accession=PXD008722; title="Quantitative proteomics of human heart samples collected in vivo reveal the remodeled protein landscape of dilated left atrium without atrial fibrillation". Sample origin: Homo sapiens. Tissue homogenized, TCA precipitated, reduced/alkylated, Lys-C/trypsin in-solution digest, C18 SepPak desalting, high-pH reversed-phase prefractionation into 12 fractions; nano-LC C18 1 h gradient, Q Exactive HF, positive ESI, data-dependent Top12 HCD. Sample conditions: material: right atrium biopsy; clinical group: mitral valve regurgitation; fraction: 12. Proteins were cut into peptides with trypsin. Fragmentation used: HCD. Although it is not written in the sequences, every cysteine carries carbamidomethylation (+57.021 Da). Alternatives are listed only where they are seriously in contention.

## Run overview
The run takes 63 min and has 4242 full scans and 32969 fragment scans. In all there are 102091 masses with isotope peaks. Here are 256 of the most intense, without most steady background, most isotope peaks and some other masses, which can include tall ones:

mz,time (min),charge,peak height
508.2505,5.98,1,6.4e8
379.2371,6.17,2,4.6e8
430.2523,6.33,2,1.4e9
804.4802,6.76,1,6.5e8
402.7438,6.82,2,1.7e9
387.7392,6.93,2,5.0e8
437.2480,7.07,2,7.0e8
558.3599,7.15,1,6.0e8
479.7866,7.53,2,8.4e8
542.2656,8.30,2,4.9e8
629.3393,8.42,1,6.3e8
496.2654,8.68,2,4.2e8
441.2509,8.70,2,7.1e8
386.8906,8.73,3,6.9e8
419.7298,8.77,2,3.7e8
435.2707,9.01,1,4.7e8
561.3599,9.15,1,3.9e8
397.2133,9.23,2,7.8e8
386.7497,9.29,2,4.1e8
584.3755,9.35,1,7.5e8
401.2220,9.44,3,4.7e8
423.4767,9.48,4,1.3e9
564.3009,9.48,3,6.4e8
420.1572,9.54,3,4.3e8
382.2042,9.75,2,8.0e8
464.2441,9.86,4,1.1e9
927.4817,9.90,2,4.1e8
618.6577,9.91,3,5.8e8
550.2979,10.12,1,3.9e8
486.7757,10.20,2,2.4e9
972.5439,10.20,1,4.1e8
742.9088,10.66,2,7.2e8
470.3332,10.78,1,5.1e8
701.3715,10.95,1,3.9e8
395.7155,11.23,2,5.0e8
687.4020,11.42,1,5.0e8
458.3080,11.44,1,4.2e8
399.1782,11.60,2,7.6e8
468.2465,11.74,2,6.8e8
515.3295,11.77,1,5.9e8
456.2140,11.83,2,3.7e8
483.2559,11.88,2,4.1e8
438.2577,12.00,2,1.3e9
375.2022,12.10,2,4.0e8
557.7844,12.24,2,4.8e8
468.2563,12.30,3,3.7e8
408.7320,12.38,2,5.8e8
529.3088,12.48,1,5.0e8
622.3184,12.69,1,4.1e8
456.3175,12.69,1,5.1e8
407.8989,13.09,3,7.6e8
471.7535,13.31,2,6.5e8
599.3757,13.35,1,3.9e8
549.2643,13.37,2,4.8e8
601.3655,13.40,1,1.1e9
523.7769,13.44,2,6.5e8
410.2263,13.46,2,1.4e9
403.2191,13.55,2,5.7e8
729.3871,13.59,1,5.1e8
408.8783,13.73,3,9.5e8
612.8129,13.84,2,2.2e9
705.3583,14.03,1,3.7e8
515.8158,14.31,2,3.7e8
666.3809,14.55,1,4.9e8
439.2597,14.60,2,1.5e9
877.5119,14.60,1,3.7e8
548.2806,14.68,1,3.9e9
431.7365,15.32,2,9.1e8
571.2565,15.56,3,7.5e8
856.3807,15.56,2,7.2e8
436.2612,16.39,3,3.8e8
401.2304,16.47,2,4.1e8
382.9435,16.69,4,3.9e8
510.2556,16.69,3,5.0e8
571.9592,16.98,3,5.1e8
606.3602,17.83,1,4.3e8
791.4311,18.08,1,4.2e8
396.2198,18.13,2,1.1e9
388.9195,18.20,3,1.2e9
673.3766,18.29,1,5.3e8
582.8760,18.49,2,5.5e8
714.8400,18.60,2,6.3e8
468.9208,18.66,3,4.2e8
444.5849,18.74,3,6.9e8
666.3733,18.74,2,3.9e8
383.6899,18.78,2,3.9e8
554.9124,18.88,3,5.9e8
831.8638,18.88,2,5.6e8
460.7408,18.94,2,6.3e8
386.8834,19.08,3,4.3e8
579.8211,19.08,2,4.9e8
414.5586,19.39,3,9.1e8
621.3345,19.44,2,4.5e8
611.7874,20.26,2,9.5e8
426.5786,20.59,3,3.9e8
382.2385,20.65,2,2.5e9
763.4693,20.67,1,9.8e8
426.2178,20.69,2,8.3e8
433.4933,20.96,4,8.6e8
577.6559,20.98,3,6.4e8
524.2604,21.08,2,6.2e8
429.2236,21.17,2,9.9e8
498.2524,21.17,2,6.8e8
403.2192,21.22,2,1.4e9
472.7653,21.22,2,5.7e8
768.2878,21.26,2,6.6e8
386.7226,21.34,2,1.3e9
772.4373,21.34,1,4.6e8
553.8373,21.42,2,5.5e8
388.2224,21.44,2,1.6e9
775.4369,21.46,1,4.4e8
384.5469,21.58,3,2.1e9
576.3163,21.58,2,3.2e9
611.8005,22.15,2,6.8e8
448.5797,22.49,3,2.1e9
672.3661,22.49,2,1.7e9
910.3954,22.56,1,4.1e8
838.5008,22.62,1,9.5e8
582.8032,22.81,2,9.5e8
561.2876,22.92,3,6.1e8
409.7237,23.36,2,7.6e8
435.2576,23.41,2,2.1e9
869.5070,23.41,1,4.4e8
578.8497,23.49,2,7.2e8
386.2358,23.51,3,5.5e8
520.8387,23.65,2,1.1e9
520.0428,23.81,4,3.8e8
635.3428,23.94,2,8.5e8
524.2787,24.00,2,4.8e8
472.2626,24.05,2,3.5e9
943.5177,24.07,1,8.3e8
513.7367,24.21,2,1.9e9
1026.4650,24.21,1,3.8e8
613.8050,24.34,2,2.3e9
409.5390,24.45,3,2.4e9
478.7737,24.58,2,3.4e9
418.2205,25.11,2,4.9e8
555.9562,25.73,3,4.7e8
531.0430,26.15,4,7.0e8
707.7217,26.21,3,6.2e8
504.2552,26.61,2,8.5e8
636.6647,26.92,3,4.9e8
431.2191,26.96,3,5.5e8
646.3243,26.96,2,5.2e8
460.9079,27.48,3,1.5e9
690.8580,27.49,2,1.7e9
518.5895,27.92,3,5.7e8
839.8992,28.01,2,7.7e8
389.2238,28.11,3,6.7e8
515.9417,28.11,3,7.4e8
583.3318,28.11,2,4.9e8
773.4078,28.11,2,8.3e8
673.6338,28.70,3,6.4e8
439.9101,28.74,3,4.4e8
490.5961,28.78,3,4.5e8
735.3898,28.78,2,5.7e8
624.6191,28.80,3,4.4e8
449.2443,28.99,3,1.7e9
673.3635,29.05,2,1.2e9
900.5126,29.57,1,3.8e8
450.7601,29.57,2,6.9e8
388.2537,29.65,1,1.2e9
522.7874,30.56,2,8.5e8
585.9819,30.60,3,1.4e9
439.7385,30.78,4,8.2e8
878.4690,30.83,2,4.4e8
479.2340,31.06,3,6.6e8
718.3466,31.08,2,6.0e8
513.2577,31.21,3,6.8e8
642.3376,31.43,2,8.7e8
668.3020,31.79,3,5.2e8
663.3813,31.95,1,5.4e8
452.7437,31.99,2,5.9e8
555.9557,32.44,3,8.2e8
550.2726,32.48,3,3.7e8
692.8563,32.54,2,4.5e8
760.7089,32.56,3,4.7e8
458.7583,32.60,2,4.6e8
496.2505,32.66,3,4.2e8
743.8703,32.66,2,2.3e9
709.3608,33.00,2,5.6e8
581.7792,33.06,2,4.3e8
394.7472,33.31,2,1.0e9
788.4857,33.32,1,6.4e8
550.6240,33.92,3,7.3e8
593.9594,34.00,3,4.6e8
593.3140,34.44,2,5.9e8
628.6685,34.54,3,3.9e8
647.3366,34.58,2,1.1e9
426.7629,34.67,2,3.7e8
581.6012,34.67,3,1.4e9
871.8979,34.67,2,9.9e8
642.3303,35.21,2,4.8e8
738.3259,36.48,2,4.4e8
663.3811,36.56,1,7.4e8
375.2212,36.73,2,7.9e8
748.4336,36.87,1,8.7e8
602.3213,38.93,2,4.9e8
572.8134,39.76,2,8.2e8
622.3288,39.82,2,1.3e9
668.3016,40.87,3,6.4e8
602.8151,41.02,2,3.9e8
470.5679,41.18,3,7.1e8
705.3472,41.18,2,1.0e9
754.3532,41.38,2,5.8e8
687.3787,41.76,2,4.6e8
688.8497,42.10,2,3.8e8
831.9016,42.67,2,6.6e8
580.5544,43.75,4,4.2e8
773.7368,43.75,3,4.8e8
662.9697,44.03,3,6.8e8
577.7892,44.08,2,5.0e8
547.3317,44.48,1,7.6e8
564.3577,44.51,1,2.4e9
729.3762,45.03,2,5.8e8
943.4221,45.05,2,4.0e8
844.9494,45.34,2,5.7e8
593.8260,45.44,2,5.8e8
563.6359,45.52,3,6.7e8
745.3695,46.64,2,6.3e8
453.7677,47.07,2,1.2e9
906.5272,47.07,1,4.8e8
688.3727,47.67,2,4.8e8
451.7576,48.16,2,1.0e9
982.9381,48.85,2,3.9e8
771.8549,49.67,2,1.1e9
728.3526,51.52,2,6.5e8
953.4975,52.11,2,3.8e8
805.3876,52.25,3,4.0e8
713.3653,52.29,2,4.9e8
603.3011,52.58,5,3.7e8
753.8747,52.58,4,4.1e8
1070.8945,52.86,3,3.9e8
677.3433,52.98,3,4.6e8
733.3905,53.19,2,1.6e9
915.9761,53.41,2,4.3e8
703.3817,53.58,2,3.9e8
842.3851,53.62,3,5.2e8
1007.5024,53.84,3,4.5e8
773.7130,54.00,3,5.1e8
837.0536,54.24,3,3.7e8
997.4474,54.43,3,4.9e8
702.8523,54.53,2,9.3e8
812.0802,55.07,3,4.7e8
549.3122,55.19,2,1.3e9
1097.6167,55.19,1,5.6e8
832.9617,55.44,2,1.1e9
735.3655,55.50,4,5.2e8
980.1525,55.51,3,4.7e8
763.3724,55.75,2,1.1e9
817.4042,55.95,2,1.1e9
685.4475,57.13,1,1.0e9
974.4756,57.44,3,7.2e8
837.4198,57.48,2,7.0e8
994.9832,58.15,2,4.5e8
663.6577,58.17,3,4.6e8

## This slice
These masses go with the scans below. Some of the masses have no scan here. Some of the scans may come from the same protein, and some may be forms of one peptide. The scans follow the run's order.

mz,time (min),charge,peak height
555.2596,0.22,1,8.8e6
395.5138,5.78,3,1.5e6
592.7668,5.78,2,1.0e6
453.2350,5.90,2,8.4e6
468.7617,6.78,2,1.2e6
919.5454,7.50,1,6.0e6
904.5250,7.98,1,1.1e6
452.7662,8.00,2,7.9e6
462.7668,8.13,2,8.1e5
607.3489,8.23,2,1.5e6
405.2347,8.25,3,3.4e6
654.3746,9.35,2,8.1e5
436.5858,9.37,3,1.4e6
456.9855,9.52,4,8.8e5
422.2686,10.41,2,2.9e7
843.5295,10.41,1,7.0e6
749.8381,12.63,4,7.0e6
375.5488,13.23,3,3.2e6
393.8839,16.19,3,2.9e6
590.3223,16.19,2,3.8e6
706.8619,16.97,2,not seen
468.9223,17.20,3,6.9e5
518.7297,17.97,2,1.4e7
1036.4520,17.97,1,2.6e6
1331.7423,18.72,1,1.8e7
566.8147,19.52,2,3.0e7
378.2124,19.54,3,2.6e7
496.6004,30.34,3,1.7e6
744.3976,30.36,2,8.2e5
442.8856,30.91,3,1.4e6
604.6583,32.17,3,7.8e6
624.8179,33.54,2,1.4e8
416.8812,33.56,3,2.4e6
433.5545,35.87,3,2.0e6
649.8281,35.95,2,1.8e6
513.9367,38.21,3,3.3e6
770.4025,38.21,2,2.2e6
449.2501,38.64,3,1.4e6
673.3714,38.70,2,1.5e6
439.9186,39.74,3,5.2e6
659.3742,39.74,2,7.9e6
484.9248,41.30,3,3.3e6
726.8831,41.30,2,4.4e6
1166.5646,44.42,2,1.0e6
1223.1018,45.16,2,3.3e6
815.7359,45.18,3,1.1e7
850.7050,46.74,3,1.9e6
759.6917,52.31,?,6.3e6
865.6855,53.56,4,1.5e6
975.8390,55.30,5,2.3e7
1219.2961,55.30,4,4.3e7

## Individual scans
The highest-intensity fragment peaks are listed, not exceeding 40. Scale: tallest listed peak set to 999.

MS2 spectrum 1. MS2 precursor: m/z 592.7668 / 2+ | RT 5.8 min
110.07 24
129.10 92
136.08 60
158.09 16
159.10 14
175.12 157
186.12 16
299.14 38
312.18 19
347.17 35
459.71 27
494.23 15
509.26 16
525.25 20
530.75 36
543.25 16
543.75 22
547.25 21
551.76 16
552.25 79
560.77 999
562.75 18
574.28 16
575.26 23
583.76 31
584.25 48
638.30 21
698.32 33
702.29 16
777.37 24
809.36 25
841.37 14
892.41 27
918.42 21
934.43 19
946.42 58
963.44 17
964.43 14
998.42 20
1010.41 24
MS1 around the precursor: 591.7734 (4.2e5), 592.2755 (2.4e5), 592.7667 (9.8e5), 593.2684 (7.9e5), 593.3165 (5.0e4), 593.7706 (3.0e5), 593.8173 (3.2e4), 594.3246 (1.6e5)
Match: YYRENM[Oxidation]HR (90%)
Identified fragments:
* 110.07 = imm. H
* 136.08 = imm. Y
* 158.09 = y1-NH3
* 175.12 = y1
* 299.14 = a2
* 312.18 = y2
* 509.26 = y4-CH4SO
* 560.77 = prec-CH4SO++
* 583.76 = prec-H2O++
* 584.25 = prec-NH3++
* 638.30 = y5-CH4SO
* 702.29 = y5
* 809.36 = b6-CH4SO
* 841.37 = y6-NH3
* 946.42 = b7-CH4SO
* 1010.41 = b7

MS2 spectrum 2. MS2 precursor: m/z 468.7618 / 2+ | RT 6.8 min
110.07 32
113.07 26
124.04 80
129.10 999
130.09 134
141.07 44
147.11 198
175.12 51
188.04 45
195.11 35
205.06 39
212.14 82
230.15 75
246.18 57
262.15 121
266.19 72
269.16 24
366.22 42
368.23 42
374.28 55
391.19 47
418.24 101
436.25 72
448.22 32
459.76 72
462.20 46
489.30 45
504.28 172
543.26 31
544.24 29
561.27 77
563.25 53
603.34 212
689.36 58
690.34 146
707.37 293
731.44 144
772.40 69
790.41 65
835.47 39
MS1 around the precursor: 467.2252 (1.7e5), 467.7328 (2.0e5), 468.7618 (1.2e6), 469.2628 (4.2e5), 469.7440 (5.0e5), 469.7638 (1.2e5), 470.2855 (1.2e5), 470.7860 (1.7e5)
Match: TKW[Dioxidation]DKVK (90%)
Identified fragments:
* 129.10 = y1-H2O
* 130.09 = y1-NH3
* 147.11 = y1
* 212.14 = b2-H2O
* 230.15 = b2
* 246.18 = y2
* 374.28 = y3
* 418.24 = y6++
* 448.22 = b3
* 459.76 = prec-H2O++
* 462.20 = internal KW[Dioxidation]D
* 489.30 = y4
* 561.27 = internal W[Dioxidation]DKV
* 563.25 = b4
* 689.36 = y5-H2O
* 690.34 = y5-NH3
* 707.37 = y5
* 772.40 = b6-H2O
* 790.41 = b6
* 835.47 = y6

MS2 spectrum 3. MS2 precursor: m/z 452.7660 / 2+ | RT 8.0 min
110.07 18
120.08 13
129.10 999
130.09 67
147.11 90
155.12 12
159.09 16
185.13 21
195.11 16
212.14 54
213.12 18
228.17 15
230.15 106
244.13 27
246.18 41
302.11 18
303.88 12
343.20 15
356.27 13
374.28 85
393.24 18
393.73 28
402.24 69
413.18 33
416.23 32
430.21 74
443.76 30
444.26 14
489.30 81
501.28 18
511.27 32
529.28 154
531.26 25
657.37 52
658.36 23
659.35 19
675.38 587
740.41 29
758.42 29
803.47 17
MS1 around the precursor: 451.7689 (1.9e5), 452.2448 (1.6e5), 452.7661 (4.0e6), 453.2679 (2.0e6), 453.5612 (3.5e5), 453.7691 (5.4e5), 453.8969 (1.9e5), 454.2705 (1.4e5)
Against scan 2, the neutral mass is about 31.99 Da lighter. The peaks in common include scan 2's b2, y1, y2, y3 and y4. Moved by the same mass: that scan's b3 to 416.23, b4 to 531.26, b6 to 758.42, y5 to 675.38, y6 to 803.47.
Match: TKWDKVK (99%)
Identified fragments:
* 129.10 = y1-H2O
* 130.09 = y1-NH3
* 147.11 = y1
* 159.09 = imm. W
* 212.14 = b2-H2O
* 213.12 = b2-NH3
* 228.17 = y2-H2O
* 230.15 = b2
* 244.13 = internal DK
* 246.18 = y2
* 302.11 = internal WD
* 343.20 = internal DKV
* 356.27 = y3-H2O
* 374.28 = y3
* 393.24 = y6-H2O++
* 393.73 = y6-NH3++
* 402.24 = y6++
* 416.23 = b3
* 430.21 = internal KWD
* 443.76 = prec-H2O++
* 489.30 = y4
* 529.28 = internal WDKV
* 531.26 = b4
* 657.37 = y5-H2O
* 659.35 = b5
* 675.38 = y5
* 740.41 = b6-H2O
* 758.42 = b6
* 803.47 = y6

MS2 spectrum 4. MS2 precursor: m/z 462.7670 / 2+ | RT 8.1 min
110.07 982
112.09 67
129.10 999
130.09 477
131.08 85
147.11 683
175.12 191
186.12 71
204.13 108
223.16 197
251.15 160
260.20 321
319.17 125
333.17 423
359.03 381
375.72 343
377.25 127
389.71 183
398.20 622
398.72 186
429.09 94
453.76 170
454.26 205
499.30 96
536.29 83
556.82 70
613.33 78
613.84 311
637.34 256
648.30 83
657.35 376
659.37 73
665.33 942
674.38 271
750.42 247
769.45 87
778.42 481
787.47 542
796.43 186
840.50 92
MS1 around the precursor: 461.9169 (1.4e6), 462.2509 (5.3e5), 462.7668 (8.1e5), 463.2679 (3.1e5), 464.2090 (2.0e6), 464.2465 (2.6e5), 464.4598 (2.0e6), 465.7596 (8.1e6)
Match: HLREELK (99%)
Identified fragments:
* 110.07 = imm. H
* 112.09 = imm. R-NH3
* 129.10 = y1-H2O
* 130.09 = y1-NH3
* 147.11 = y1
* 223.16 = a2
* 251.15 = b2
* 260.20 = y2
* 333.17 = b5++
* 389.71 = b6++
* 453.76 = prec-H2O++
* 454.26 = prec-NH3++
* 536.29 = b4
* 637.34 = a5
* 648.30 = b5-NH3
* 657.35 = y5-NH3
* 665.33 = b5
* 674.38 = y5
* 750.42 = a6
* 769.45 = y6-H2O
* 778.42 = b6
* 787.47 = y6

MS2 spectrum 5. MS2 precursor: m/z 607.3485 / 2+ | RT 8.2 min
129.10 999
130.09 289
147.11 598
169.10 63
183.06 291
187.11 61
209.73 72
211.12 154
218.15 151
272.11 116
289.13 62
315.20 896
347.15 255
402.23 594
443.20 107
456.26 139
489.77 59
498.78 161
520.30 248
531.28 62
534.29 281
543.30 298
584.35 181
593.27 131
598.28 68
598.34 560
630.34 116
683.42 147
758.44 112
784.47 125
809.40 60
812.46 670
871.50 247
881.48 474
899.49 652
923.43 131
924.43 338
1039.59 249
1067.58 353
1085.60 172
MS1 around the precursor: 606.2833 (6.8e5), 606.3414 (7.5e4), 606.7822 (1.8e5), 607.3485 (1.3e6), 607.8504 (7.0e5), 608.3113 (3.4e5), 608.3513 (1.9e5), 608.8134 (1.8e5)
Match: ARVEKVESPAK (99%)
Identified fragments:
* 129.10 = y1-H2O
* 130.09 = y1-NH3
* 147.11 = y1
* 169.10 = internal PA
* 211.12 = b2-NH3
* 218.15 = y2
* 315.20 = y3
* 402.23 = y4
* 456.26 = b4
* 489.77 = b9-H2O++
* 498.78 = b9++
* 531.28 = y5
* 534.29 = b10++
* 584.35 = b5
* 598.34 = prec-H2O++
* 630.34 = y6
* 683.42 = b6
* 758.44 = y7
* 784.47 = a7
* 812.46 = b7
* 871.50 = a8
* 881.48 = b8-H2O
* 899.49 = b8
* 1039.59 = a10
* 1067.58 = b10

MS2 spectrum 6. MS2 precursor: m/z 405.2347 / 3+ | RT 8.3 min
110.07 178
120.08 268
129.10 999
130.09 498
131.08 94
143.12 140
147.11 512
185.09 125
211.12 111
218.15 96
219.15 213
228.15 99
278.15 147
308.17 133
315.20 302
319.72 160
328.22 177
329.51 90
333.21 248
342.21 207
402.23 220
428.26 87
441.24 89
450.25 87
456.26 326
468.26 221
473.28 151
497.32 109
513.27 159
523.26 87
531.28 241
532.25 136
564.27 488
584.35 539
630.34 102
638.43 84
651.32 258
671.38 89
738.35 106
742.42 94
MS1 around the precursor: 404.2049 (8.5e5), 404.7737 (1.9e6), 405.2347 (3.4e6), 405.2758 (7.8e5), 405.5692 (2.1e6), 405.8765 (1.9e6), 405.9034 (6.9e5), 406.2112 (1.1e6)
The same neutral mass as scan 5, in a different charge state and at about the same time. The peaks in common include scan 5's b4, b5, y1, y2, y3, y4, y5 and y6.
Match: ARVEKVESPAK (99%)
Identified fragments:
* 129.10 = y1-H2O
* 130.09 = y1-NH3
* 147.11 = y1
* 185.09 = internal SP
* 211.12 = b2-NH3
* 218.15 = y2
* 228.15 = b2
* 315.20 = y3
* 333.21 = b6-H2O++
* 342.21 = b6++
* 402.23 = y4
* 428.26 = a4
* 441.24 = b8-H2O++
* 450.25 = b8++
* 456.26 = b4
* 513.27 = y5-H2O
* 531.28 = y5
* 584.35 = b5
* 630.34 = y6

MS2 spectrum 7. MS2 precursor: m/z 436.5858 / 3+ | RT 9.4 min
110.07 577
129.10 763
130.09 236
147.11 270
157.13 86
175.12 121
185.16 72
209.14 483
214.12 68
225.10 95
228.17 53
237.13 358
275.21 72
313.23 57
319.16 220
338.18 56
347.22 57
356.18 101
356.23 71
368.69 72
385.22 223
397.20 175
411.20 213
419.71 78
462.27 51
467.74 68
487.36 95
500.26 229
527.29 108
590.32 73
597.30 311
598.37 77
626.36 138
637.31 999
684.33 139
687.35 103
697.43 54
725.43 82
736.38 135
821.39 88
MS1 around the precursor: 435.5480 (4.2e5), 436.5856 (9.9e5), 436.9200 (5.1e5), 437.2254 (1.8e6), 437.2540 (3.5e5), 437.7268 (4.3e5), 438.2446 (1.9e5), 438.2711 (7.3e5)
Match: LRDPDSHIVKK (99%)
Identified fragments:
* 110.07 = imm. H
* 129.10 = y1-H2O
* 130.09 = y1-NH3
* 147.11 = y1
* 275.21 = y2
* 338.18 = internal SHI
* 347.22 = y6-H2O++
* 356.23 = y6++
* 385.22 = b3
* 411.20 = b7++
* 462.27 = y8++
* 467.74 = b8++
* 487.36 = y4
* 597.30 = b5
* 684.33 = b6
* 821.39 = b7

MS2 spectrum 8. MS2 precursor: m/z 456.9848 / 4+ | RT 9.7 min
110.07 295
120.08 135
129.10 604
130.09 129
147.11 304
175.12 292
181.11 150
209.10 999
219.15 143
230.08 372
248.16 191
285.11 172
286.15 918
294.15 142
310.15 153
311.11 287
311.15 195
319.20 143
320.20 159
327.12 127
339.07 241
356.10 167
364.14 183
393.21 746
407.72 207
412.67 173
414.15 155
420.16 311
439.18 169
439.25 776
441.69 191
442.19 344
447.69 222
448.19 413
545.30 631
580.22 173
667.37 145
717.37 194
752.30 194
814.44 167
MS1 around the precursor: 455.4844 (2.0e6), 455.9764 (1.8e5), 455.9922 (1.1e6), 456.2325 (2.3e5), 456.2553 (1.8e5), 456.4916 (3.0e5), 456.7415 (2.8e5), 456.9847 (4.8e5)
Match: no reliable match

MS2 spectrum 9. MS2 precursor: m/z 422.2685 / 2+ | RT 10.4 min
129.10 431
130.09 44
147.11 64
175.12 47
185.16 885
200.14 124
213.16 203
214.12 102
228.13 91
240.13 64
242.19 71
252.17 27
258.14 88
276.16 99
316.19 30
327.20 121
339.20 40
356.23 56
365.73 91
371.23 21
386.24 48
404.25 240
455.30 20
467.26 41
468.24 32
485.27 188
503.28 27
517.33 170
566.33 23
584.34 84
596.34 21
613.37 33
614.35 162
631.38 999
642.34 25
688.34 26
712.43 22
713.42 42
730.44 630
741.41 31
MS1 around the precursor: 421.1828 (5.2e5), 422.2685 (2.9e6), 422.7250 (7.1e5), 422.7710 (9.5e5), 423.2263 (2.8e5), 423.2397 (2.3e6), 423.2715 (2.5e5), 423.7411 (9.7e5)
Match: IVNLKEK (99%)
Identified fragments:
* 129.10 = y1-H2O
* 130.09 = y1-NH3
* 147.11 = y1
* 185.16 = a2
* 200.14 = internal NL-CO
* 213.16 = b2
* 214.12 = internal VN
* 228.13 = internal NL
* 242.19 = internal LK
* 258.14 = y2-H2O
* 276.16 = y2
* 316.19 = y5++
* 327.20 = b3
* 356.23 = internal NLK
* 365.73 = y6++
* 371.23 = internal LKE
* 386.24 = y3-H2O
* 404.25 = y3
* 455.30 = internal VNLK
* 485.27 = internal NLKE
* 517.33 = y4
* 613.37 = y5-H2O
* 614.35 = y5-NH3
* 631.38 = y5
* 712.43 = y6-H2O
* 713.42 = y6-NH3
* 730.44 = y6

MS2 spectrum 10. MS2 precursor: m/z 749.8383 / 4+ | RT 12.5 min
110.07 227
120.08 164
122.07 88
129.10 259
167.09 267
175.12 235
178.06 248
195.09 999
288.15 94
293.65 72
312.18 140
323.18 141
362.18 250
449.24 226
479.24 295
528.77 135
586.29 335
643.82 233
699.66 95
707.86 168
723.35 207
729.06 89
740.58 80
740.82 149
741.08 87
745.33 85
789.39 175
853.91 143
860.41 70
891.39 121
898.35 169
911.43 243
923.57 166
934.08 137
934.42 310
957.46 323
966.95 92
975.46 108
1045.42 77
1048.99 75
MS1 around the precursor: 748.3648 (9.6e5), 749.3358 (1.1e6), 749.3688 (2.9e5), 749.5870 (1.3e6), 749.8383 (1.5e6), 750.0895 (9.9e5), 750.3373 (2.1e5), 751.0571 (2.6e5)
Match: unassigned

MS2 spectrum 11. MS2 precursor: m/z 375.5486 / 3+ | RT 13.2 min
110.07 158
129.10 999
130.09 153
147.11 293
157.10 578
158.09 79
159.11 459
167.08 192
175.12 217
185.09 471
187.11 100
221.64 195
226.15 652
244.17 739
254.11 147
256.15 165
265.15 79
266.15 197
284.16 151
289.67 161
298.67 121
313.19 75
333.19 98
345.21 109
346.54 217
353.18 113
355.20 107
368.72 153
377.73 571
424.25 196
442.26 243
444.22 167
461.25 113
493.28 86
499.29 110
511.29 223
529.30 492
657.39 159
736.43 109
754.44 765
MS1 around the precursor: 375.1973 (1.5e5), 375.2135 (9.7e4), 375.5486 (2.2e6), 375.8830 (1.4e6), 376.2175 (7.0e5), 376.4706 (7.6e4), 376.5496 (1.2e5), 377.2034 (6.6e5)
Match: SPSVPKSPTPK (99%)
Identified fragments:
* 129.10 = y1-H2O
* 130.09 = y1-NH3
* 147.11 = y1
* 157.10 = a2
* 159.11 = internal SV-CO
* 167.08 = b2-H2O
* 185.09 = b2
* 187.11 = internal SV
* 221.64 = y4++
* 226.15 = y2-H2O
* 244.17 = y2
* 254.11 = b3-H2O
* 256.15 = y5-H2O++
* 265.15 = y5++
* 266.15 = internal PSV-H2O
* 284.16 = internal PSV
* 289.67 = b6-H2O++
* 298.67 = b6++
* 313.19 = internal PKS
* 333.19 = b7-H2O++
* 345.21 = y3
* 346.54 = y10+++
* 353.18 = b4-H2O
* 368.72 = y7-H2O++
* 377.73 = y7++
* 424.25 = y4-H2O
* 442.26 = y4
* 511.29 = y5-H2O
* 529.30 = y5
* 657.39 = y6
* 736.43 = y7-H2O
* 754.44 = y7

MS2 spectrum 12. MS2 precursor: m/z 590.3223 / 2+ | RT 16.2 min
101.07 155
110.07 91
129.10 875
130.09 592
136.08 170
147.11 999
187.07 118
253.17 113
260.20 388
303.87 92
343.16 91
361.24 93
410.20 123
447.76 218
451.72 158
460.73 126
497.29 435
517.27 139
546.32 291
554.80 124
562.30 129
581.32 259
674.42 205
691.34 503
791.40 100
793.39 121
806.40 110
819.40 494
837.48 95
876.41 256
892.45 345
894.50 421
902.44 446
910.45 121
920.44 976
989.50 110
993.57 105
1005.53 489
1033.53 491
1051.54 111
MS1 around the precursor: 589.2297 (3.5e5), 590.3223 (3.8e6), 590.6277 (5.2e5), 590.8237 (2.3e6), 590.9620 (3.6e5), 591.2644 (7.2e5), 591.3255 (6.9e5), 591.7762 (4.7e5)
Match: ADVGYKGTQLK (95%)
Identified fragments:
* 101.07 = imm. Q
* 129.10 = y1-H2O
* 130.09 = y1-NH3
* 136.08 = imm. Y
* 147.11 = y1
* 187.07 = b2
* 260.20 = y2
* 343.16 = b4
* 447.76 = y8++
* 451.72 = b9-H2O++
* 460.73 = b9++
* 497.29 = y9++
* 517.27 = b10++
* 546.32 = y5
* 554.80 = y10++
* 581.32 = prec-H2O++
* 674.42 = y6
* 691.34 = b7
* 837.48 = y7
* 892.45 = a9
* 894.50 = y8
* 902.44 = b9-H2O
* 920.44 = b9
* 993.57 = y9
* 1005.53 = a10
* 1033.53 = b10

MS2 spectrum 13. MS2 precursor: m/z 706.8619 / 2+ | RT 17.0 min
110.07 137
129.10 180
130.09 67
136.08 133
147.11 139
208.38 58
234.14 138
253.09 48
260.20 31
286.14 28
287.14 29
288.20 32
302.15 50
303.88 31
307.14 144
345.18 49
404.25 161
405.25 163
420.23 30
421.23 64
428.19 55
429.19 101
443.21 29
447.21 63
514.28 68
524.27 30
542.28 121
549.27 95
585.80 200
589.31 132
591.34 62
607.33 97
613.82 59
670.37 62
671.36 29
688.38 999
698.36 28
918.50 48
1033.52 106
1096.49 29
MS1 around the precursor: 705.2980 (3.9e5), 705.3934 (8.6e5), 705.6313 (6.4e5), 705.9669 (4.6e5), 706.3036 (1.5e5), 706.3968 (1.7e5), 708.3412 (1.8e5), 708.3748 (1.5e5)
Match: LEHDKQIWESK (99%)
Identified fragments:
* 110.07 = imm. H
* 129.10 = y1-H2O
* 130.09 = y1-NH3
* 147.11 = y1
* 234.14 = y2
* 345.18 = y3-H2O
* 549.27 = y4
* 585.80 = y9++
* 918.50 = y7
* 1033.52 = y8

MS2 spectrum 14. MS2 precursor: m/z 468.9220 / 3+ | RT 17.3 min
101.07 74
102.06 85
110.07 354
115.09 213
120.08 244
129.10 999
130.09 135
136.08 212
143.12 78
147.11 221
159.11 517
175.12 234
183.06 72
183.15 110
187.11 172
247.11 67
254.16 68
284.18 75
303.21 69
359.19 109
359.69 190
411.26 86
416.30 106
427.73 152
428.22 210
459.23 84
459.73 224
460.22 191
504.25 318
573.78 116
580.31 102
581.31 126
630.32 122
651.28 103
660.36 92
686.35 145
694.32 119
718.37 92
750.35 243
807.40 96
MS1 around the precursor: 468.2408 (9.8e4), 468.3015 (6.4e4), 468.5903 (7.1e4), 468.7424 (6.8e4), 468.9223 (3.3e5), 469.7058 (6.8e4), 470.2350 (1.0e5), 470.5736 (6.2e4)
Match: LKQDILDEM[Oxidation]RK (90%)
Identified fragments:
* 101.07 = imm. Q
* 102.06 = imm. E
* 129.10 = y1-H2O
* 130.09 = y1-NH3
* 147.11 = y1
* 303.21 = y2
* 573.78 = y9-NH3++
* 630.32 = y5-CH4SO
* 694.32 = y5
* 807.40 = y6

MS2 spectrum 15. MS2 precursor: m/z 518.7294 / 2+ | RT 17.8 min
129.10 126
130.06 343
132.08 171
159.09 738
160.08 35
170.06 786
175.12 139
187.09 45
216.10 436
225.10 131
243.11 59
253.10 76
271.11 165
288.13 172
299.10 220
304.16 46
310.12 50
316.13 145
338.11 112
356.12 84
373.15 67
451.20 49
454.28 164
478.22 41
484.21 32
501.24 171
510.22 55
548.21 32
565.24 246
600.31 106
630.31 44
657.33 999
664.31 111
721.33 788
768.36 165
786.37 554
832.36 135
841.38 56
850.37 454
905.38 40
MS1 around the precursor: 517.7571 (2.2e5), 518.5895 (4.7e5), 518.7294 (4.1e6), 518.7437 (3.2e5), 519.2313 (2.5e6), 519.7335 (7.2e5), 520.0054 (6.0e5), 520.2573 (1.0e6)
Match: WEGVNM[Oxidation]ER (99%)
Identified fragments:
* 159.09 = imm. W
* 175.12 = y1
* 288.13 = a2
* 304.16 = y2
* 316.13 = b2
* 373.15 = b3
* 451.20 = y3
* 501.24 = y4-CH4SO
* 510.22 = prec-NH3++
* 548.21 = y4-NH3
* 565.24 = y4
* 600.31 = y5-CH4SO
* 657.33 = y6-CH4SO
* 664.31 = y5
* 721.33 = y6
* 786.37 = y7-CH4SO
* 832.36 = y7-H2O
* 850.37 = y7

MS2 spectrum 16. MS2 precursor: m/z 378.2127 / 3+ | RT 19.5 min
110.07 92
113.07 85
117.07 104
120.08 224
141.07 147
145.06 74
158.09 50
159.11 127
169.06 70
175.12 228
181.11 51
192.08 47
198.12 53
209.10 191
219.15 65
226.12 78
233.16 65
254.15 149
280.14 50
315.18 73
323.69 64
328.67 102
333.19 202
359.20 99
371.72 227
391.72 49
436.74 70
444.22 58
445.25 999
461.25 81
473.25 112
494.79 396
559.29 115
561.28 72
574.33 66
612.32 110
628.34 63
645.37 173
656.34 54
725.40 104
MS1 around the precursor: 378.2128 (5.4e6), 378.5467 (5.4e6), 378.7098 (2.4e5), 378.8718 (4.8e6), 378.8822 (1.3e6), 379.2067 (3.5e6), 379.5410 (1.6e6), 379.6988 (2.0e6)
Match: GSVFLRNPSR (99%)
Identified fragments:
* 117.07 = a2
* 120.08 = imm. F
* 145.06 = b2
* 158.09 = y1-NH3
* 175.12 = y1
* 226.12 = b3-H2O
* 315.18 = y5++
* 359.20 = y3
* 371.72 = y6++
* 436.74 = y7-NH3++
* 445.25 = y7++
* 473.25 = y4
* 494.79 = y8++
* 612.32 = y5-NH3
* 725.40 = y6-NH3

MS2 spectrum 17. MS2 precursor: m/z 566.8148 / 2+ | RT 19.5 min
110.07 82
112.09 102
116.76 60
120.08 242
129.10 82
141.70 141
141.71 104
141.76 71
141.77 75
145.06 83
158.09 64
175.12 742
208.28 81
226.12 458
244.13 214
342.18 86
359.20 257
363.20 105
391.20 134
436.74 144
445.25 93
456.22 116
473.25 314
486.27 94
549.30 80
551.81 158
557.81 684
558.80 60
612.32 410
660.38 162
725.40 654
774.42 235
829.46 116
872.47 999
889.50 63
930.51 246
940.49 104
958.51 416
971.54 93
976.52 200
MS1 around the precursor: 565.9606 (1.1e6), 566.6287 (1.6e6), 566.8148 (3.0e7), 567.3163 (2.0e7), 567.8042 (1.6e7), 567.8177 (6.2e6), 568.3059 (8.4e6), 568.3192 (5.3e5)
The same neutral mass as scan 16, in a different charge state and at about the same time. Recurring here: scan 16's b2, y1, y3, y4 and y7++.
Match: GSVFLRNPSR (99%)
Identified fragments:
* 112.09 = imm. R-NH3
* 120.08 = imm. F
* 145.06 = b2
* 158.09 = y1-NH3
* 175.12 = y1
* 226.12 = b3-H2O
* 244.13 = b3
* 342.18 = y3-NH3
* 359.20 = y3
* 363.20 = y6-NH3++
* 391.20 = b4
* 436.74 = y7-NH3++
* 445.25 = y7++
* 456.22 = y4-NH3
* 473.25 = y4
* 486.27 = b5-H2O
* 557.81 = prec-H2O++
* 612.32 = y5-NH3
* 660.38 = b6
* 725.40 = y6-NH3
* 774.42 = b7
* 872.47 = y7-NH3
* 889.50 = y7
* 930.51 = a9
* 940.49 = b9-H2O
* 958.51 = b9
* 971.54 = y8-NH3

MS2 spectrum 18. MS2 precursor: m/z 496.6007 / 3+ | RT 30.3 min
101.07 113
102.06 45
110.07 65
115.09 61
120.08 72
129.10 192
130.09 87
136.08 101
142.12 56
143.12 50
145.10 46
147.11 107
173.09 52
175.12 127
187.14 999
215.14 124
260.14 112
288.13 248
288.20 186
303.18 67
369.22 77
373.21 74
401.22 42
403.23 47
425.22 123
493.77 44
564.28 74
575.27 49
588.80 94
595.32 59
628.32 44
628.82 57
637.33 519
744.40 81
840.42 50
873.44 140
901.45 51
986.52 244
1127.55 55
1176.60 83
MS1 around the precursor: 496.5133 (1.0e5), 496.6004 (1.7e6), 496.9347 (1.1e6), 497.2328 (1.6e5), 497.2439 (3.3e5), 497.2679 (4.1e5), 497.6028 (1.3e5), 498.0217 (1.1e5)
Match: TIPW[Trp->Kynurenin]LENRTPEK (90%)
Identified fragments:
* 102.06 = imm. E
* 129.10 = y1-H2O
* 130.09 = y1-NH3
* 147.11 = y1
* 187.14 = a2
* 215.14 = b2
* 260.14 = internal PW[Trp->Kynurenin]-CO
* 288.13 = internal PW[Trp->Kynurenin]
* 373.21 = y3
* 401.22 = internal IPW[Trp->Kynurenin]
* 425.22 = y10+++
* 493.77 = y8++
* 588.80 = y9++
* 628.32 = y10-H2O++
* 628.82 = y10-NH3++
* 637.33 = y10++
* 744.40 = b6
* 840.42 = b7-H2O
* 873.44 = y7
* 986.52 = y8
* 1176.60 = y9

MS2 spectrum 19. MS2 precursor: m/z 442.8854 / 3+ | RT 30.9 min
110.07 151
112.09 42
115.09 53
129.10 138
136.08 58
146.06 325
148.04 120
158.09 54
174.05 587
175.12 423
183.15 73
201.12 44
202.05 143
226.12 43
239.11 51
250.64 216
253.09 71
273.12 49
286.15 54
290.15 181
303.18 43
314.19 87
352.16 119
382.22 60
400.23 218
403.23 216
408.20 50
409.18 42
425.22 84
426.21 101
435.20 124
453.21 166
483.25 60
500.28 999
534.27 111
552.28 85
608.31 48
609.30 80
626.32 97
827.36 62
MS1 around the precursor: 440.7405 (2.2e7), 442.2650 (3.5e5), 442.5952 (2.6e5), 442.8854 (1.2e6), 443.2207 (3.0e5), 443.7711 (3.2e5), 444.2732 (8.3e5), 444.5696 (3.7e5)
Match: VDHTVGW[Dioxidation]PLDR (90%)
Identified fragments:
* 110.07 = imm. H
* 112.09 = imm. R-NH3
* 158.09 = y1-NH3
* 175.12 = y1
* 201.12 = internal TV
* 239.11 = internal HT
* 250.64 = y4++
* 253.09 = internal DH
* 273.12 = y2-NH3
* 290.15 = y2
* 352.16 = b3
* 403.23 = y3
* 435.20 = b4-H2O
* 453.21 = b4
* 483.25 = y4-NH3
* 500.28 = y4
* 534.27 = b5-H2O
* 552.28 = b5
* 609.30 = b6
* 827.36 = b7

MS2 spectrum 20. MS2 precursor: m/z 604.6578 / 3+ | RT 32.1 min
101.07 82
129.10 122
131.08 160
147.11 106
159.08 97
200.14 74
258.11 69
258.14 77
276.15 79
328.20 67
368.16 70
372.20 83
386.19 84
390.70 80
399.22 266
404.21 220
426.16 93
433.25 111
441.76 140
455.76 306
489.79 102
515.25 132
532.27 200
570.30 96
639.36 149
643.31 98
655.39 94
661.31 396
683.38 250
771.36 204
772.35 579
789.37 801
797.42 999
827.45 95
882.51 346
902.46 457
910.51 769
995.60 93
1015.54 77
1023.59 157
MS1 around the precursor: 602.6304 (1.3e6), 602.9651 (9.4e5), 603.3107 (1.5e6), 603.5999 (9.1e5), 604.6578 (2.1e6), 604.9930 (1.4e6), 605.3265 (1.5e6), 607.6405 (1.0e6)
Match: SAGRPTINLLQEQGAEK (99%)
Identified fragments:
* 101.07 = imm. Q
* 129.10 = y1-H2O
* 131.08 = a2
* 147.11 = y1
* 159.08 = b2
* 258.11 = internal QE
* 258.14 = y2-H2O
* 276.15 = y2
* 372.20 = b4
* 386.19 = y7-H2O++
* 390.70 = b8-NH3++
* 399.22 = b8++
* 404.21 = y4
* 455.76 = b9++
* 515.25 = y5-NH3
* 532.27 = y5
* 570.30 = b6
* 643.31 = y6-H2O
* 655.39 = a7
* 661.31 = y6
* 683.38 = b7
* 771.36 = y7-H2O
* 772.35 = y7-NH3
* 789.37 = y7
* 797.42 = b8
* 827.45 = y15++
* 882.51 = a9
* 902.46 = y8
* 910.51 = b9
* 995.60 = a10
* 1015.54 = y9
* 1023.59 = b10

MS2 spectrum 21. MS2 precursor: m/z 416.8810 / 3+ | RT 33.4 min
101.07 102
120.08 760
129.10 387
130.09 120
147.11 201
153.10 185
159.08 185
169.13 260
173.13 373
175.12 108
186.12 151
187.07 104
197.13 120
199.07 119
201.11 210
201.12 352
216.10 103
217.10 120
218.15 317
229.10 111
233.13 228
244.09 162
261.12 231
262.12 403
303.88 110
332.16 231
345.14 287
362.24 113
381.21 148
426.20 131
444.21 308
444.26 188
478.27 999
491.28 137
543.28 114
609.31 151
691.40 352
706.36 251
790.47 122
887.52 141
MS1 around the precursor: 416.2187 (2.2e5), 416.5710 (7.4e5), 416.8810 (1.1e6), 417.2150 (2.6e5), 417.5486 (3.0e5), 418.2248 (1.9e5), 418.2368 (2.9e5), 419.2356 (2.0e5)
Match: VTGADVPMPYAK (99%)
Identified fragments:
* 129.10 = y1-H2O
* 130.09 = y1-NH3
* 147.11 = y1
* 173.13 = a2
* 201.12 = b2
* 218.15 = y2
* 244.09 = internal GAD
* 332.16 = internal PYA
* 345.14 = internal TGAD
* 381.21 = y3
* 426.20 = b5-H2O
* 444.21 = b5
* 478.27 = y4
* 543.28 = b6
* 609.31 = y5
* 706.36 = y6

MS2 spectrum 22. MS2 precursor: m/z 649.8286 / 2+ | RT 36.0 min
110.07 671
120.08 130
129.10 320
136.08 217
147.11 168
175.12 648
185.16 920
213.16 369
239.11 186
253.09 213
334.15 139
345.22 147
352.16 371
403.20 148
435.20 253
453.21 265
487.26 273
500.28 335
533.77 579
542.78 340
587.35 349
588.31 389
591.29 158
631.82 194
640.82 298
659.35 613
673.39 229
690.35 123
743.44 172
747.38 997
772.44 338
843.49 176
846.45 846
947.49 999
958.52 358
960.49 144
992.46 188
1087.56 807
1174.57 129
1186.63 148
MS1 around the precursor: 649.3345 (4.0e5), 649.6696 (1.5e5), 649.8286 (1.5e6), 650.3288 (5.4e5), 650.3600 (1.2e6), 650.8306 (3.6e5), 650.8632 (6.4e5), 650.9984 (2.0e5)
Against scan 19, the neutral mass is about 27.99 Da lighter. Shared peaks include scan 19's b3, b4, y1 and y4.
Match: VDHTVGW[Trp->Kynurenin]PLDR (90%)
Identified fragments:
* 110.07 = imm. H
* 175.12 = y1
* 239.11 = internal HT
* 253.09 = internal DH
* 334.15 = b3-H2O
* 352.16 = b3
* 435.20 = b4-H2O
* 453.21 = b4
* 500.28 = y4
* 533.77 = y9-H2O++
* 542.78 = y9++
* 591.29 = b6-H2O
* 640.82 = prec-H2O++
* 690.35 = y5
* 747.38 = y6
* 846.45 = y7
* 947.49 = y8

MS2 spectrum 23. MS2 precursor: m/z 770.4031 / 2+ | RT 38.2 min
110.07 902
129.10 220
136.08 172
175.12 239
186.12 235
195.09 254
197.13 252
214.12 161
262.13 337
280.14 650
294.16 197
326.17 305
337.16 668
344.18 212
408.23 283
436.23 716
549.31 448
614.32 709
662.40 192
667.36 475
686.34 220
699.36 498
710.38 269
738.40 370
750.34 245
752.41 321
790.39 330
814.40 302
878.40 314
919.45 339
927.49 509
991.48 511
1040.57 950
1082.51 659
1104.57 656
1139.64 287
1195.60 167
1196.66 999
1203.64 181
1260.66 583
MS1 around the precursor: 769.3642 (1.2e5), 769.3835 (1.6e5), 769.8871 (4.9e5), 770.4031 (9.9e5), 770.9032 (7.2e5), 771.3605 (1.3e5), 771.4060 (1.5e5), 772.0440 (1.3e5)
Match: AAHGVLLQALDEM[Oxidation]R (99%)
Identified fragments:
* 110.07 = imm. H
* 175.12 = y1
* 195.09 = internal HG
* 262.13 = b3-H2O
* 280.14 = b3
* 294.16 = internal HGV
* 337.16 = b4
* 408.23 = a5
* 436.23 = b5
* 549.31 = b6
* 662.40 = b7
* 667.36 = y12-CH4SO++
* 686.34 = y6-CH4SO
* 699.36 = y12++
* 738.40 = prec-CH4SO++
* 750.34 = y6
* 814.40 = y7-CH4SO
* 878.40 = y7
* 927.49 = y8-CH4SO
* 991.48 = y8
* 1040.57 = y9-CH4SO
* 1104.57 = y9
* 1139.64 = y10-CH4SO
* 1196.66 = y11-CH4SO
* 1203.64 = y10
* 1260.66 = y11

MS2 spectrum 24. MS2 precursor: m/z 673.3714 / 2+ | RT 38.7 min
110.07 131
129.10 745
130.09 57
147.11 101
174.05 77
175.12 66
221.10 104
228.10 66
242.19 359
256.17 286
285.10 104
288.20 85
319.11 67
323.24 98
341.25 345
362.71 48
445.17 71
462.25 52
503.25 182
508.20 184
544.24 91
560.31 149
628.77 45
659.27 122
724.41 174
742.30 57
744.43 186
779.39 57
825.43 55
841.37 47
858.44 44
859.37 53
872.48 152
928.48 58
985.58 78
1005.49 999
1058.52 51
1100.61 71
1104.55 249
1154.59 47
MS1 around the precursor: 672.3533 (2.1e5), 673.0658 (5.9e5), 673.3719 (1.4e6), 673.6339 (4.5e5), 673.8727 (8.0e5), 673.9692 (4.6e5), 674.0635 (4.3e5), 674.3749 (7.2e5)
Match: LKVPEW[Dioxidation]VDTVK (85%) or other (15%)
Identified fragments:
* 129.10 = y1-H2O
* 130.09 = y1-NH3
* 147.11 = y1
* 242.19 = b2
* 323.24 = b3-H2O
* 341.25 = b3
* 445.17 = internal PEW[Dioxidation]
* 462.25 = y4
* 503.25 = y8++
* 544.24 = internal VPEW[Dioxidation]
* 659.27 = internal PEW[Dioxidation]VD
* 779.39 = y6
* 1005.49 = y8
* 1104.55 = y9

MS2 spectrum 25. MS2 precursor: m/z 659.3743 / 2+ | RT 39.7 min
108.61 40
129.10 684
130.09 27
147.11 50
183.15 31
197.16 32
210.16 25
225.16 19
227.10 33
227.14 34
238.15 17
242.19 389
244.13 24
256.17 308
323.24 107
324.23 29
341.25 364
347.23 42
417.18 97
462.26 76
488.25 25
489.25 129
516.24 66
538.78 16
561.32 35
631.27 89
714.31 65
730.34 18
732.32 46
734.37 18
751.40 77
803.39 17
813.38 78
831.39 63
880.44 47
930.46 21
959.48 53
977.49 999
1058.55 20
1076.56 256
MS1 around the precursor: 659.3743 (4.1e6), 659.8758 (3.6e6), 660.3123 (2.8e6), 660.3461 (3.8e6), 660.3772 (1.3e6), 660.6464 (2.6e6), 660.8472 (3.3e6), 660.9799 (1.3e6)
Relative to scan 24, this peptide measures about 27.99 Da lighter. Recurring here: scan 24's b2, b3, y1 and y4. Moved by the same mass, divided by the ion's charge: scan 24's y6 to 751.40, y8 to 977.49, y8++ to 489.25, y9 to 1076.56.
Match: LKVPEW[Trp->Kynurenin]VDTVK (90%)
Identified fragments:
* 129.10 = y1-H2O
* 130.09 = y1-NH3
* 147.11 = y1
* 225.16 = b2-NH3
* 227.10 = internal PE
* 242.19 = b2
* 323.24 = b3-H2O
* 324.23 = b3-NH3
* 341.25 = b3
* 347.23 = y3
* 417.18 = internal PEW[Trp->Kynurenin]
* 462.26 = y4
* 489.25 = y8++
* 516.24 = internal VPEW[Trp->Kynurenin]
* 538.78 = y9++
* 561.32 = y5
* 631.27 = internal PEW[Trp->Kynurenin]VD
* 732.32 = internal PEW[Trp->Kynurenin]VDT
* 734.37 = y6-NH3
* 751.40 = y6
* 880.44 = y7
* 959.48 = y8-H2O
* 977.49 = y8
* 1058.55 = y9-H2O
* 1076.56 = y9

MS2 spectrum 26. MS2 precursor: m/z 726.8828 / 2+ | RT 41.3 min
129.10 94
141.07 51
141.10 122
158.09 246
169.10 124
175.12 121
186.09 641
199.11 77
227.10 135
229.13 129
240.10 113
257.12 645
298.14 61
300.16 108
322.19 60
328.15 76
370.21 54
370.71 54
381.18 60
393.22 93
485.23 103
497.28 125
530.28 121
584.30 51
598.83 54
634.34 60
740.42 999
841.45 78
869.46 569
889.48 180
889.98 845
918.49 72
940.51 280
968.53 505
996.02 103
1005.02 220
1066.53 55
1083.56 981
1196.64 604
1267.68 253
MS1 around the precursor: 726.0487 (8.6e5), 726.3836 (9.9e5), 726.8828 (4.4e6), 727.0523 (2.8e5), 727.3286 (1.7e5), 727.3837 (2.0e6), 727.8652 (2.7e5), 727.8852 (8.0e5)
Match: NAALDVEPIHAFR (99%)
Identified fragments:
* 158.09 = a2
* 175.12 = y1
* 186.09 = b2
* 199.11 = internal EP-CO
* 227.10 = internal EP
* 229.13 = a3
* 240.10 = b3-NH3
* 257.12 = b3
* 300.16 = internal ALD
* 322.19 = y2
* 370.21 = b4
* 370.71 = y6++
* 393.22 = y3
* 485.23 = b5
* 530.28 = y4
* 584.30 = b6
* 598.83 = y10++
* 634.34 = y11++
* 740.42 = y6
* 869.46 = y7
* 968.53 = y8
* 1066.53 = y9-NH3
* 1083.56 = y9
* 1196.64 = y10
* 1267.68 = y11

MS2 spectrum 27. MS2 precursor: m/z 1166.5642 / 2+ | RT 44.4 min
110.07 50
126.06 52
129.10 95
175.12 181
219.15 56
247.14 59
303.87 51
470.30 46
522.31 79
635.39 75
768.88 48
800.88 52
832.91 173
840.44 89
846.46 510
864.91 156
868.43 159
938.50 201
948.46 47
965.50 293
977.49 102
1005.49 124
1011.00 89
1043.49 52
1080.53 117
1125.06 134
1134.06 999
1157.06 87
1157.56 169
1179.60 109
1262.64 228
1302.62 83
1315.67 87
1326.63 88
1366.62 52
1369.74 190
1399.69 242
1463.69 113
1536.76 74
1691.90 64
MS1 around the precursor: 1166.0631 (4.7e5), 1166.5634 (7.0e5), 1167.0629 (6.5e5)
Match: FVLQDGAHHM[Oxidation]VDSNEISFIR via the M+1 peak (99%)
Identified fragments:
* 110.07 = imm. H
* 175.12 = y1
* 219.15 = a2
* 247.14 = b2
* 522.31 = y4
* 635.39 = y5
* 768.88 = y13-CH4SO++
* 800.88 = y13++
* 832.91 = y15-CH4SO++
* 840.44 = a8
* 864.91 = y15++
* 868.43 = b8
* 965.50 = y8
* 977.49 = a9
* 1005.49 = b9
* 1080.53 = y9
* 1134.06 = prec-CH4SO++
* 1157.06 = prec-H2O++
* 1157.56 = prec-NH3++
* 1179.60 = y10
* 1262.64 = y11-CH4SO
* 1302.62 = b12-CH4SO
* 1326.63 = y11
* 1366.62 = b12
* 1399.69 = y12-CH4SO
* 1463.69 = y12
* 1536.76 = y13-CH4SO

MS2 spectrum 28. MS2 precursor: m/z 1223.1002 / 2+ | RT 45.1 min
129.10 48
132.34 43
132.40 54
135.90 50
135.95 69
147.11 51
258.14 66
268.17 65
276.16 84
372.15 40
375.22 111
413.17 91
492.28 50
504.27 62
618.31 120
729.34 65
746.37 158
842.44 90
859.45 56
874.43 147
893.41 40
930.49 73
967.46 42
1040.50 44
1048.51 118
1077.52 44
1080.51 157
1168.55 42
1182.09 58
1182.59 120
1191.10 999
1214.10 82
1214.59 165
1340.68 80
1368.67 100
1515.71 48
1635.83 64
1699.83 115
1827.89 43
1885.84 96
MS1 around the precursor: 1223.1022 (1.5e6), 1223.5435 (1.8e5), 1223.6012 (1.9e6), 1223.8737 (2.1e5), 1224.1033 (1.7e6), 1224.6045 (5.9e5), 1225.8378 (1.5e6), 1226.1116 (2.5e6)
Match: ATLPEADGERQSIM[Oxidation]AIQNEVEK (99%)
Identified fragments:
* 129.10 = y1-H2O
* 147.11 = y1
* 258.14 = y2-H2O
* 268.17 = b3-H2O
* 276.16 = y2
* 372.15 = internal QNE
* 375.22 = y3
* 413.17 = internal PEAD
* 504.27 = y4
* 618.31 = y5
* 729.34 = y6-NH3
* 746.37 = y6
* 842.44 = y15-CH4SO++
* 859.45 = y7
* 874.43 = y15++
* 930.49 = y8
* 967.46 = y17++
* 1040.50 = b10
* 1048.51 = y19-CH4SO++
* 1077.52 = y9
* 1080.51 = y19++
* 1168.55 = b11
* 1191.10 = prec-CH4SO++
* 1214.10 = prec-H2O++
* 1214.59 = prec-NH3++
* 1340.68 = a13
* 1368.67 = b13
* 1515.71 = b14
* 1635.83 = b16-CH4SO
* 1699.83 = b16
* 1827.89 = b17

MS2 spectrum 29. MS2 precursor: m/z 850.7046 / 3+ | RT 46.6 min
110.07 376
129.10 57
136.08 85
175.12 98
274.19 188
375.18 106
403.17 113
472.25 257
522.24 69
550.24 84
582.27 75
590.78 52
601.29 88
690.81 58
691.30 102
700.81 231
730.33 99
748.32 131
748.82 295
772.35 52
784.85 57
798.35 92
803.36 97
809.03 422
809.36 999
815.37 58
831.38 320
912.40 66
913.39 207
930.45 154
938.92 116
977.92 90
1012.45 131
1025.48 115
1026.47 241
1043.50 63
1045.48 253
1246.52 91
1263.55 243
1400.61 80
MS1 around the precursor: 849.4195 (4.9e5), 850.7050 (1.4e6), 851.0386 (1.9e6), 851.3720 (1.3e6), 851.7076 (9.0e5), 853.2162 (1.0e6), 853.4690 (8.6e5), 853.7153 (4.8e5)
Match: unidentified

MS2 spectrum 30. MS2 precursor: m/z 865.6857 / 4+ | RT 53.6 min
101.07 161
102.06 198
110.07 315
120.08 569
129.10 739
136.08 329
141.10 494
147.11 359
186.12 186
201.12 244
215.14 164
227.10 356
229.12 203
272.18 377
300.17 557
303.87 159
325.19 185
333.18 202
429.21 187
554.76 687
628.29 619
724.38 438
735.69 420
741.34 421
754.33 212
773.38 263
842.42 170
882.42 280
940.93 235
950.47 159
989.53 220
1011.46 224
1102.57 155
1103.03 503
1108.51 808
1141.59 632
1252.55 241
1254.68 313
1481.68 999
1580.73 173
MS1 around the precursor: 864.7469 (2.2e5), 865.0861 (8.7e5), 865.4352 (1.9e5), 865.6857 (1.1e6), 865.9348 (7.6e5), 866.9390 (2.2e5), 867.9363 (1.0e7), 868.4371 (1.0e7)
Match: LWEAGKLDLDIPVQHYVPEFPEKEYEGEK via the M+1 peak (99%)
Identified fragments:
* 101.07 = imm. Q
* 102.06 = imm. E
* 110.07 = imm. H
* 120.08 = imm. F
* 129.10 = y1-H2O
* 136.08 = imm. Y
* 147.11 = y1
* 186.12 = internal GK
* 201.12 = internal LD-CO
* 227.10 = internal PE
* 229.12 = internal LD
* 272.18 = a2
* 300.17 = b2
* 325.19 = internal PVQ
* 333.18 = y3
* 429.21 = b3
* 554.76 = y9++
* 628.29 = y10++
* 724.38 = internal PVQHYV
* 735.69 = y18+++
* 741.34 = y12++
* 754.33 = y6
* 773.38 = y19+++
* 882.42 = y7
* 940.93 = y15++
* 989.53 = b17++
* 1011.46 = y8
* 1102.57 = b19++
* 1103.03 = y18++
* 1108.51 = y9
* 1141.59 = b10
* 1254.68 = b11
* 1481.68 = y12
* 1580.73 = y13

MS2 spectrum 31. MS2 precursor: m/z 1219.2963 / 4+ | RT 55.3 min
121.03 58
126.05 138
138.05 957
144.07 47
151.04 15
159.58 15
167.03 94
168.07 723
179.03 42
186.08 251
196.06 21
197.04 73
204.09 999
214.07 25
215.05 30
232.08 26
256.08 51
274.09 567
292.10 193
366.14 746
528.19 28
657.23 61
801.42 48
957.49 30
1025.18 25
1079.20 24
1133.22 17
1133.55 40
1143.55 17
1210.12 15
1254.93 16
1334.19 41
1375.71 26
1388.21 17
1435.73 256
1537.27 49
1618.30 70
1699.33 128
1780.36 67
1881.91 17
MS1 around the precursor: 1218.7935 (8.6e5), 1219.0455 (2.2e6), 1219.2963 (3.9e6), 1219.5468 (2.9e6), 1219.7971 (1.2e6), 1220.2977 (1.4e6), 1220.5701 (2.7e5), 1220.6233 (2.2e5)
Match: none found

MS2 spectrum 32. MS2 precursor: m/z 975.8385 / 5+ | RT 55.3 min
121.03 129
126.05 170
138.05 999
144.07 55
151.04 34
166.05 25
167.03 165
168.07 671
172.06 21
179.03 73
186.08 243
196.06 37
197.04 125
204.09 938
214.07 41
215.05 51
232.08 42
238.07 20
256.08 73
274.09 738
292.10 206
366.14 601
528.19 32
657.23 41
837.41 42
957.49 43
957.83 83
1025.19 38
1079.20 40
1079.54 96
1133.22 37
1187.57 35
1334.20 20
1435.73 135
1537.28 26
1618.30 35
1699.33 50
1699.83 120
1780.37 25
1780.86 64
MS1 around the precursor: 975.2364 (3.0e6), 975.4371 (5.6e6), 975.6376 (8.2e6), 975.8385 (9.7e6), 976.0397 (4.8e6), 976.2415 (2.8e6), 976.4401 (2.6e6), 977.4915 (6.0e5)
Match: no reliable match

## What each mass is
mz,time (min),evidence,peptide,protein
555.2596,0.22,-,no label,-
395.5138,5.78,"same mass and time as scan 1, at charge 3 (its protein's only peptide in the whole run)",YYRENM[Oxidation]HR,PRNP (rests on one peptide)
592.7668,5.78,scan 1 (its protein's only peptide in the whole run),YYRENM[Oxidation]HR,PRNP (rests on one peptide)
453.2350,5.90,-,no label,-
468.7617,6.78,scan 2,TKW[Dioxidation]DKVK,ACTN2
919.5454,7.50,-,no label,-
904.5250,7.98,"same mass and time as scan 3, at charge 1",TKWDKVK,ACTN2
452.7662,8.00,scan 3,TKWDKVK,ACTN2
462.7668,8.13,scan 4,HLREELK,GOLGB1
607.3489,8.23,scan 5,ARVEKVESPAK,SND1
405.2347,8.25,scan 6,ARVEKVESPAK,SND1
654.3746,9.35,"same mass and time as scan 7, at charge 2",LRDPDSHIVKK,KIFBP
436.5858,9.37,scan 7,LRDPDSHIVKK,KIFBP
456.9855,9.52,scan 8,no label,-
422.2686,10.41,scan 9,IVNLKEK,FGG
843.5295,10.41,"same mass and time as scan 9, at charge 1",IVNLKEK,FGG
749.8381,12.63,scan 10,no label,-
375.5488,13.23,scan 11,SPSVPKSPTPK,PARVA
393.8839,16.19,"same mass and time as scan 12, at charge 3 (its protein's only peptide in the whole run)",ADVGYKGTQLK,FAM20B (rests on one peptide)
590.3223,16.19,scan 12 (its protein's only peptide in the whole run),ADVGYKGTQLK,FAM20B (rests on one peptide)
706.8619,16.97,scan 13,LEHDKQIWESK,GOLGB1
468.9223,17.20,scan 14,LKQDILDEM[Oxidation]RK,ENAH
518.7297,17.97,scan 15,WEGVNM[Oxidation]ER,ETFDH
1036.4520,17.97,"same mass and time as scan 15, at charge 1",WEGVNM[Oxidation]ER,ETFDH
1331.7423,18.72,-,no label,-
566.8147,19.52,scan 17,GSVFLRNPSR,C4A (or a close relative)
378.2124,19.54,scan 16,GSVFLRNPSR,C4A (or a close relative)
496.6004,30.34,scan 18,TIPW[Trp->Kynurenin]LENRTPEK,ACTN2
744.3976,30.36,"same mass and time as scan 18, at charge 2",TIPW[Trp->Kynurenin]LENRTPEK,ACTN2
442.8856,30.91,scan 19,VDHTVGW[Dioxidation]PLDR,ETFDH
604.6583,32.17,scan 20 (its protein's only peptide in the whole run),SAGRPTINLLQEQGAEK,TATDN3 (rests on one peptide)
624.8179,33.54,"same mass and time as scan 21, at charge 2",VTGADVPMPYAK,PDHB
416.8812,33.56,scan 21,VTGADVPMPYAK,PDHB
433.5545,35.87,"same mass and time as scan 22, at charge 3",VDHTVGW[Trp->Kynurenin]PLDR,ETFDH
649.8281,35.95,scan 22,VDHTVGW[Trp->Kynurenin]PLDR,ETFDH
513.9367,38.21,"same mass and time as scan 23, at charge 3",AAHGVLLQALDEM[Oxidation]R,IRGQ
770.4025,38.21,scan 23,AAHGVLLQALDEM[Oxidation]R,IRGQ
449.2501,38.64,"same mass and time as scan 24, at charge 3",LKVPEW[Dioxidation]VDTVK,RPS19
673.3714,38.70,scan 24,LKVPEW[Dioxidation]VDTVK,RPS19
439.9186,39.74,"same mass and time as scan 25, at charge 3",LKVPEW[Trp->Kynurenin]VDTVK,RPS19
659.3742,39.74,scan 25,LKVPEW[Trp->Kynurenin]VDTVK,RPS19
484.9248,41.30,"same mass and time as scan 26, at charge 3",NAALDVEPIHAFR,STRN4
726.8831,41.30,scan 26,NAALDVEPIHAFR,STRN4
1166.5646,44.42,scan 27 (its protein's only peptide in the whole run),FVLQDGAHHM[Oxidation]VDSNEISFIR via the M+1 peak,GFM1 (rests on one peptide)
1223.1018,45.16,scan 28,ATLPEADGERQSIM[Oxidation]AIQNEVEK,ACTN2
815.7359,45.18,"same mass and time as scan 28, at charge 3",ATLPEADGERQSIM[Oxidation]AIQNEVEK,ACTN2
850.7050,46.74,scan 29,no label,-
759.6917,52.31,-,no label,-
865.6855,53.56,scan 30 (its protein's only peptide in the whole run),LWEAGKLDLDIPVQHYVPEFPEKEYEGEK via the M+1 peak,LACTB (rests on one peptide)
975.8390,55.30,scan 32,no label,-
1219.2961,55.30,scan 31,no label,-

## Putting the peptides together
- Scans 2, 3, 18 and 28: 3 peptides of Alpha-actinin-2 (ACTN2, P35609). These scans cover residues 300-311, 563-584 and 609-615 of its 894 residues.
- Scans 4 and 13: 2 peptides of Golgin subfamily B member 1 (GOLGB1, Q14789). These scans cover residues 1200-1206 and 2257-2267 of its 3259 residues.
- Scans 15, 19 and 22: 2 peptides of Electron transfer flavoprotein-ubiquinone oxidoreductase, mitochondrial (ETFDH, Q16134). These scans cover residues 57-64 and 291-301 of its 617 residues.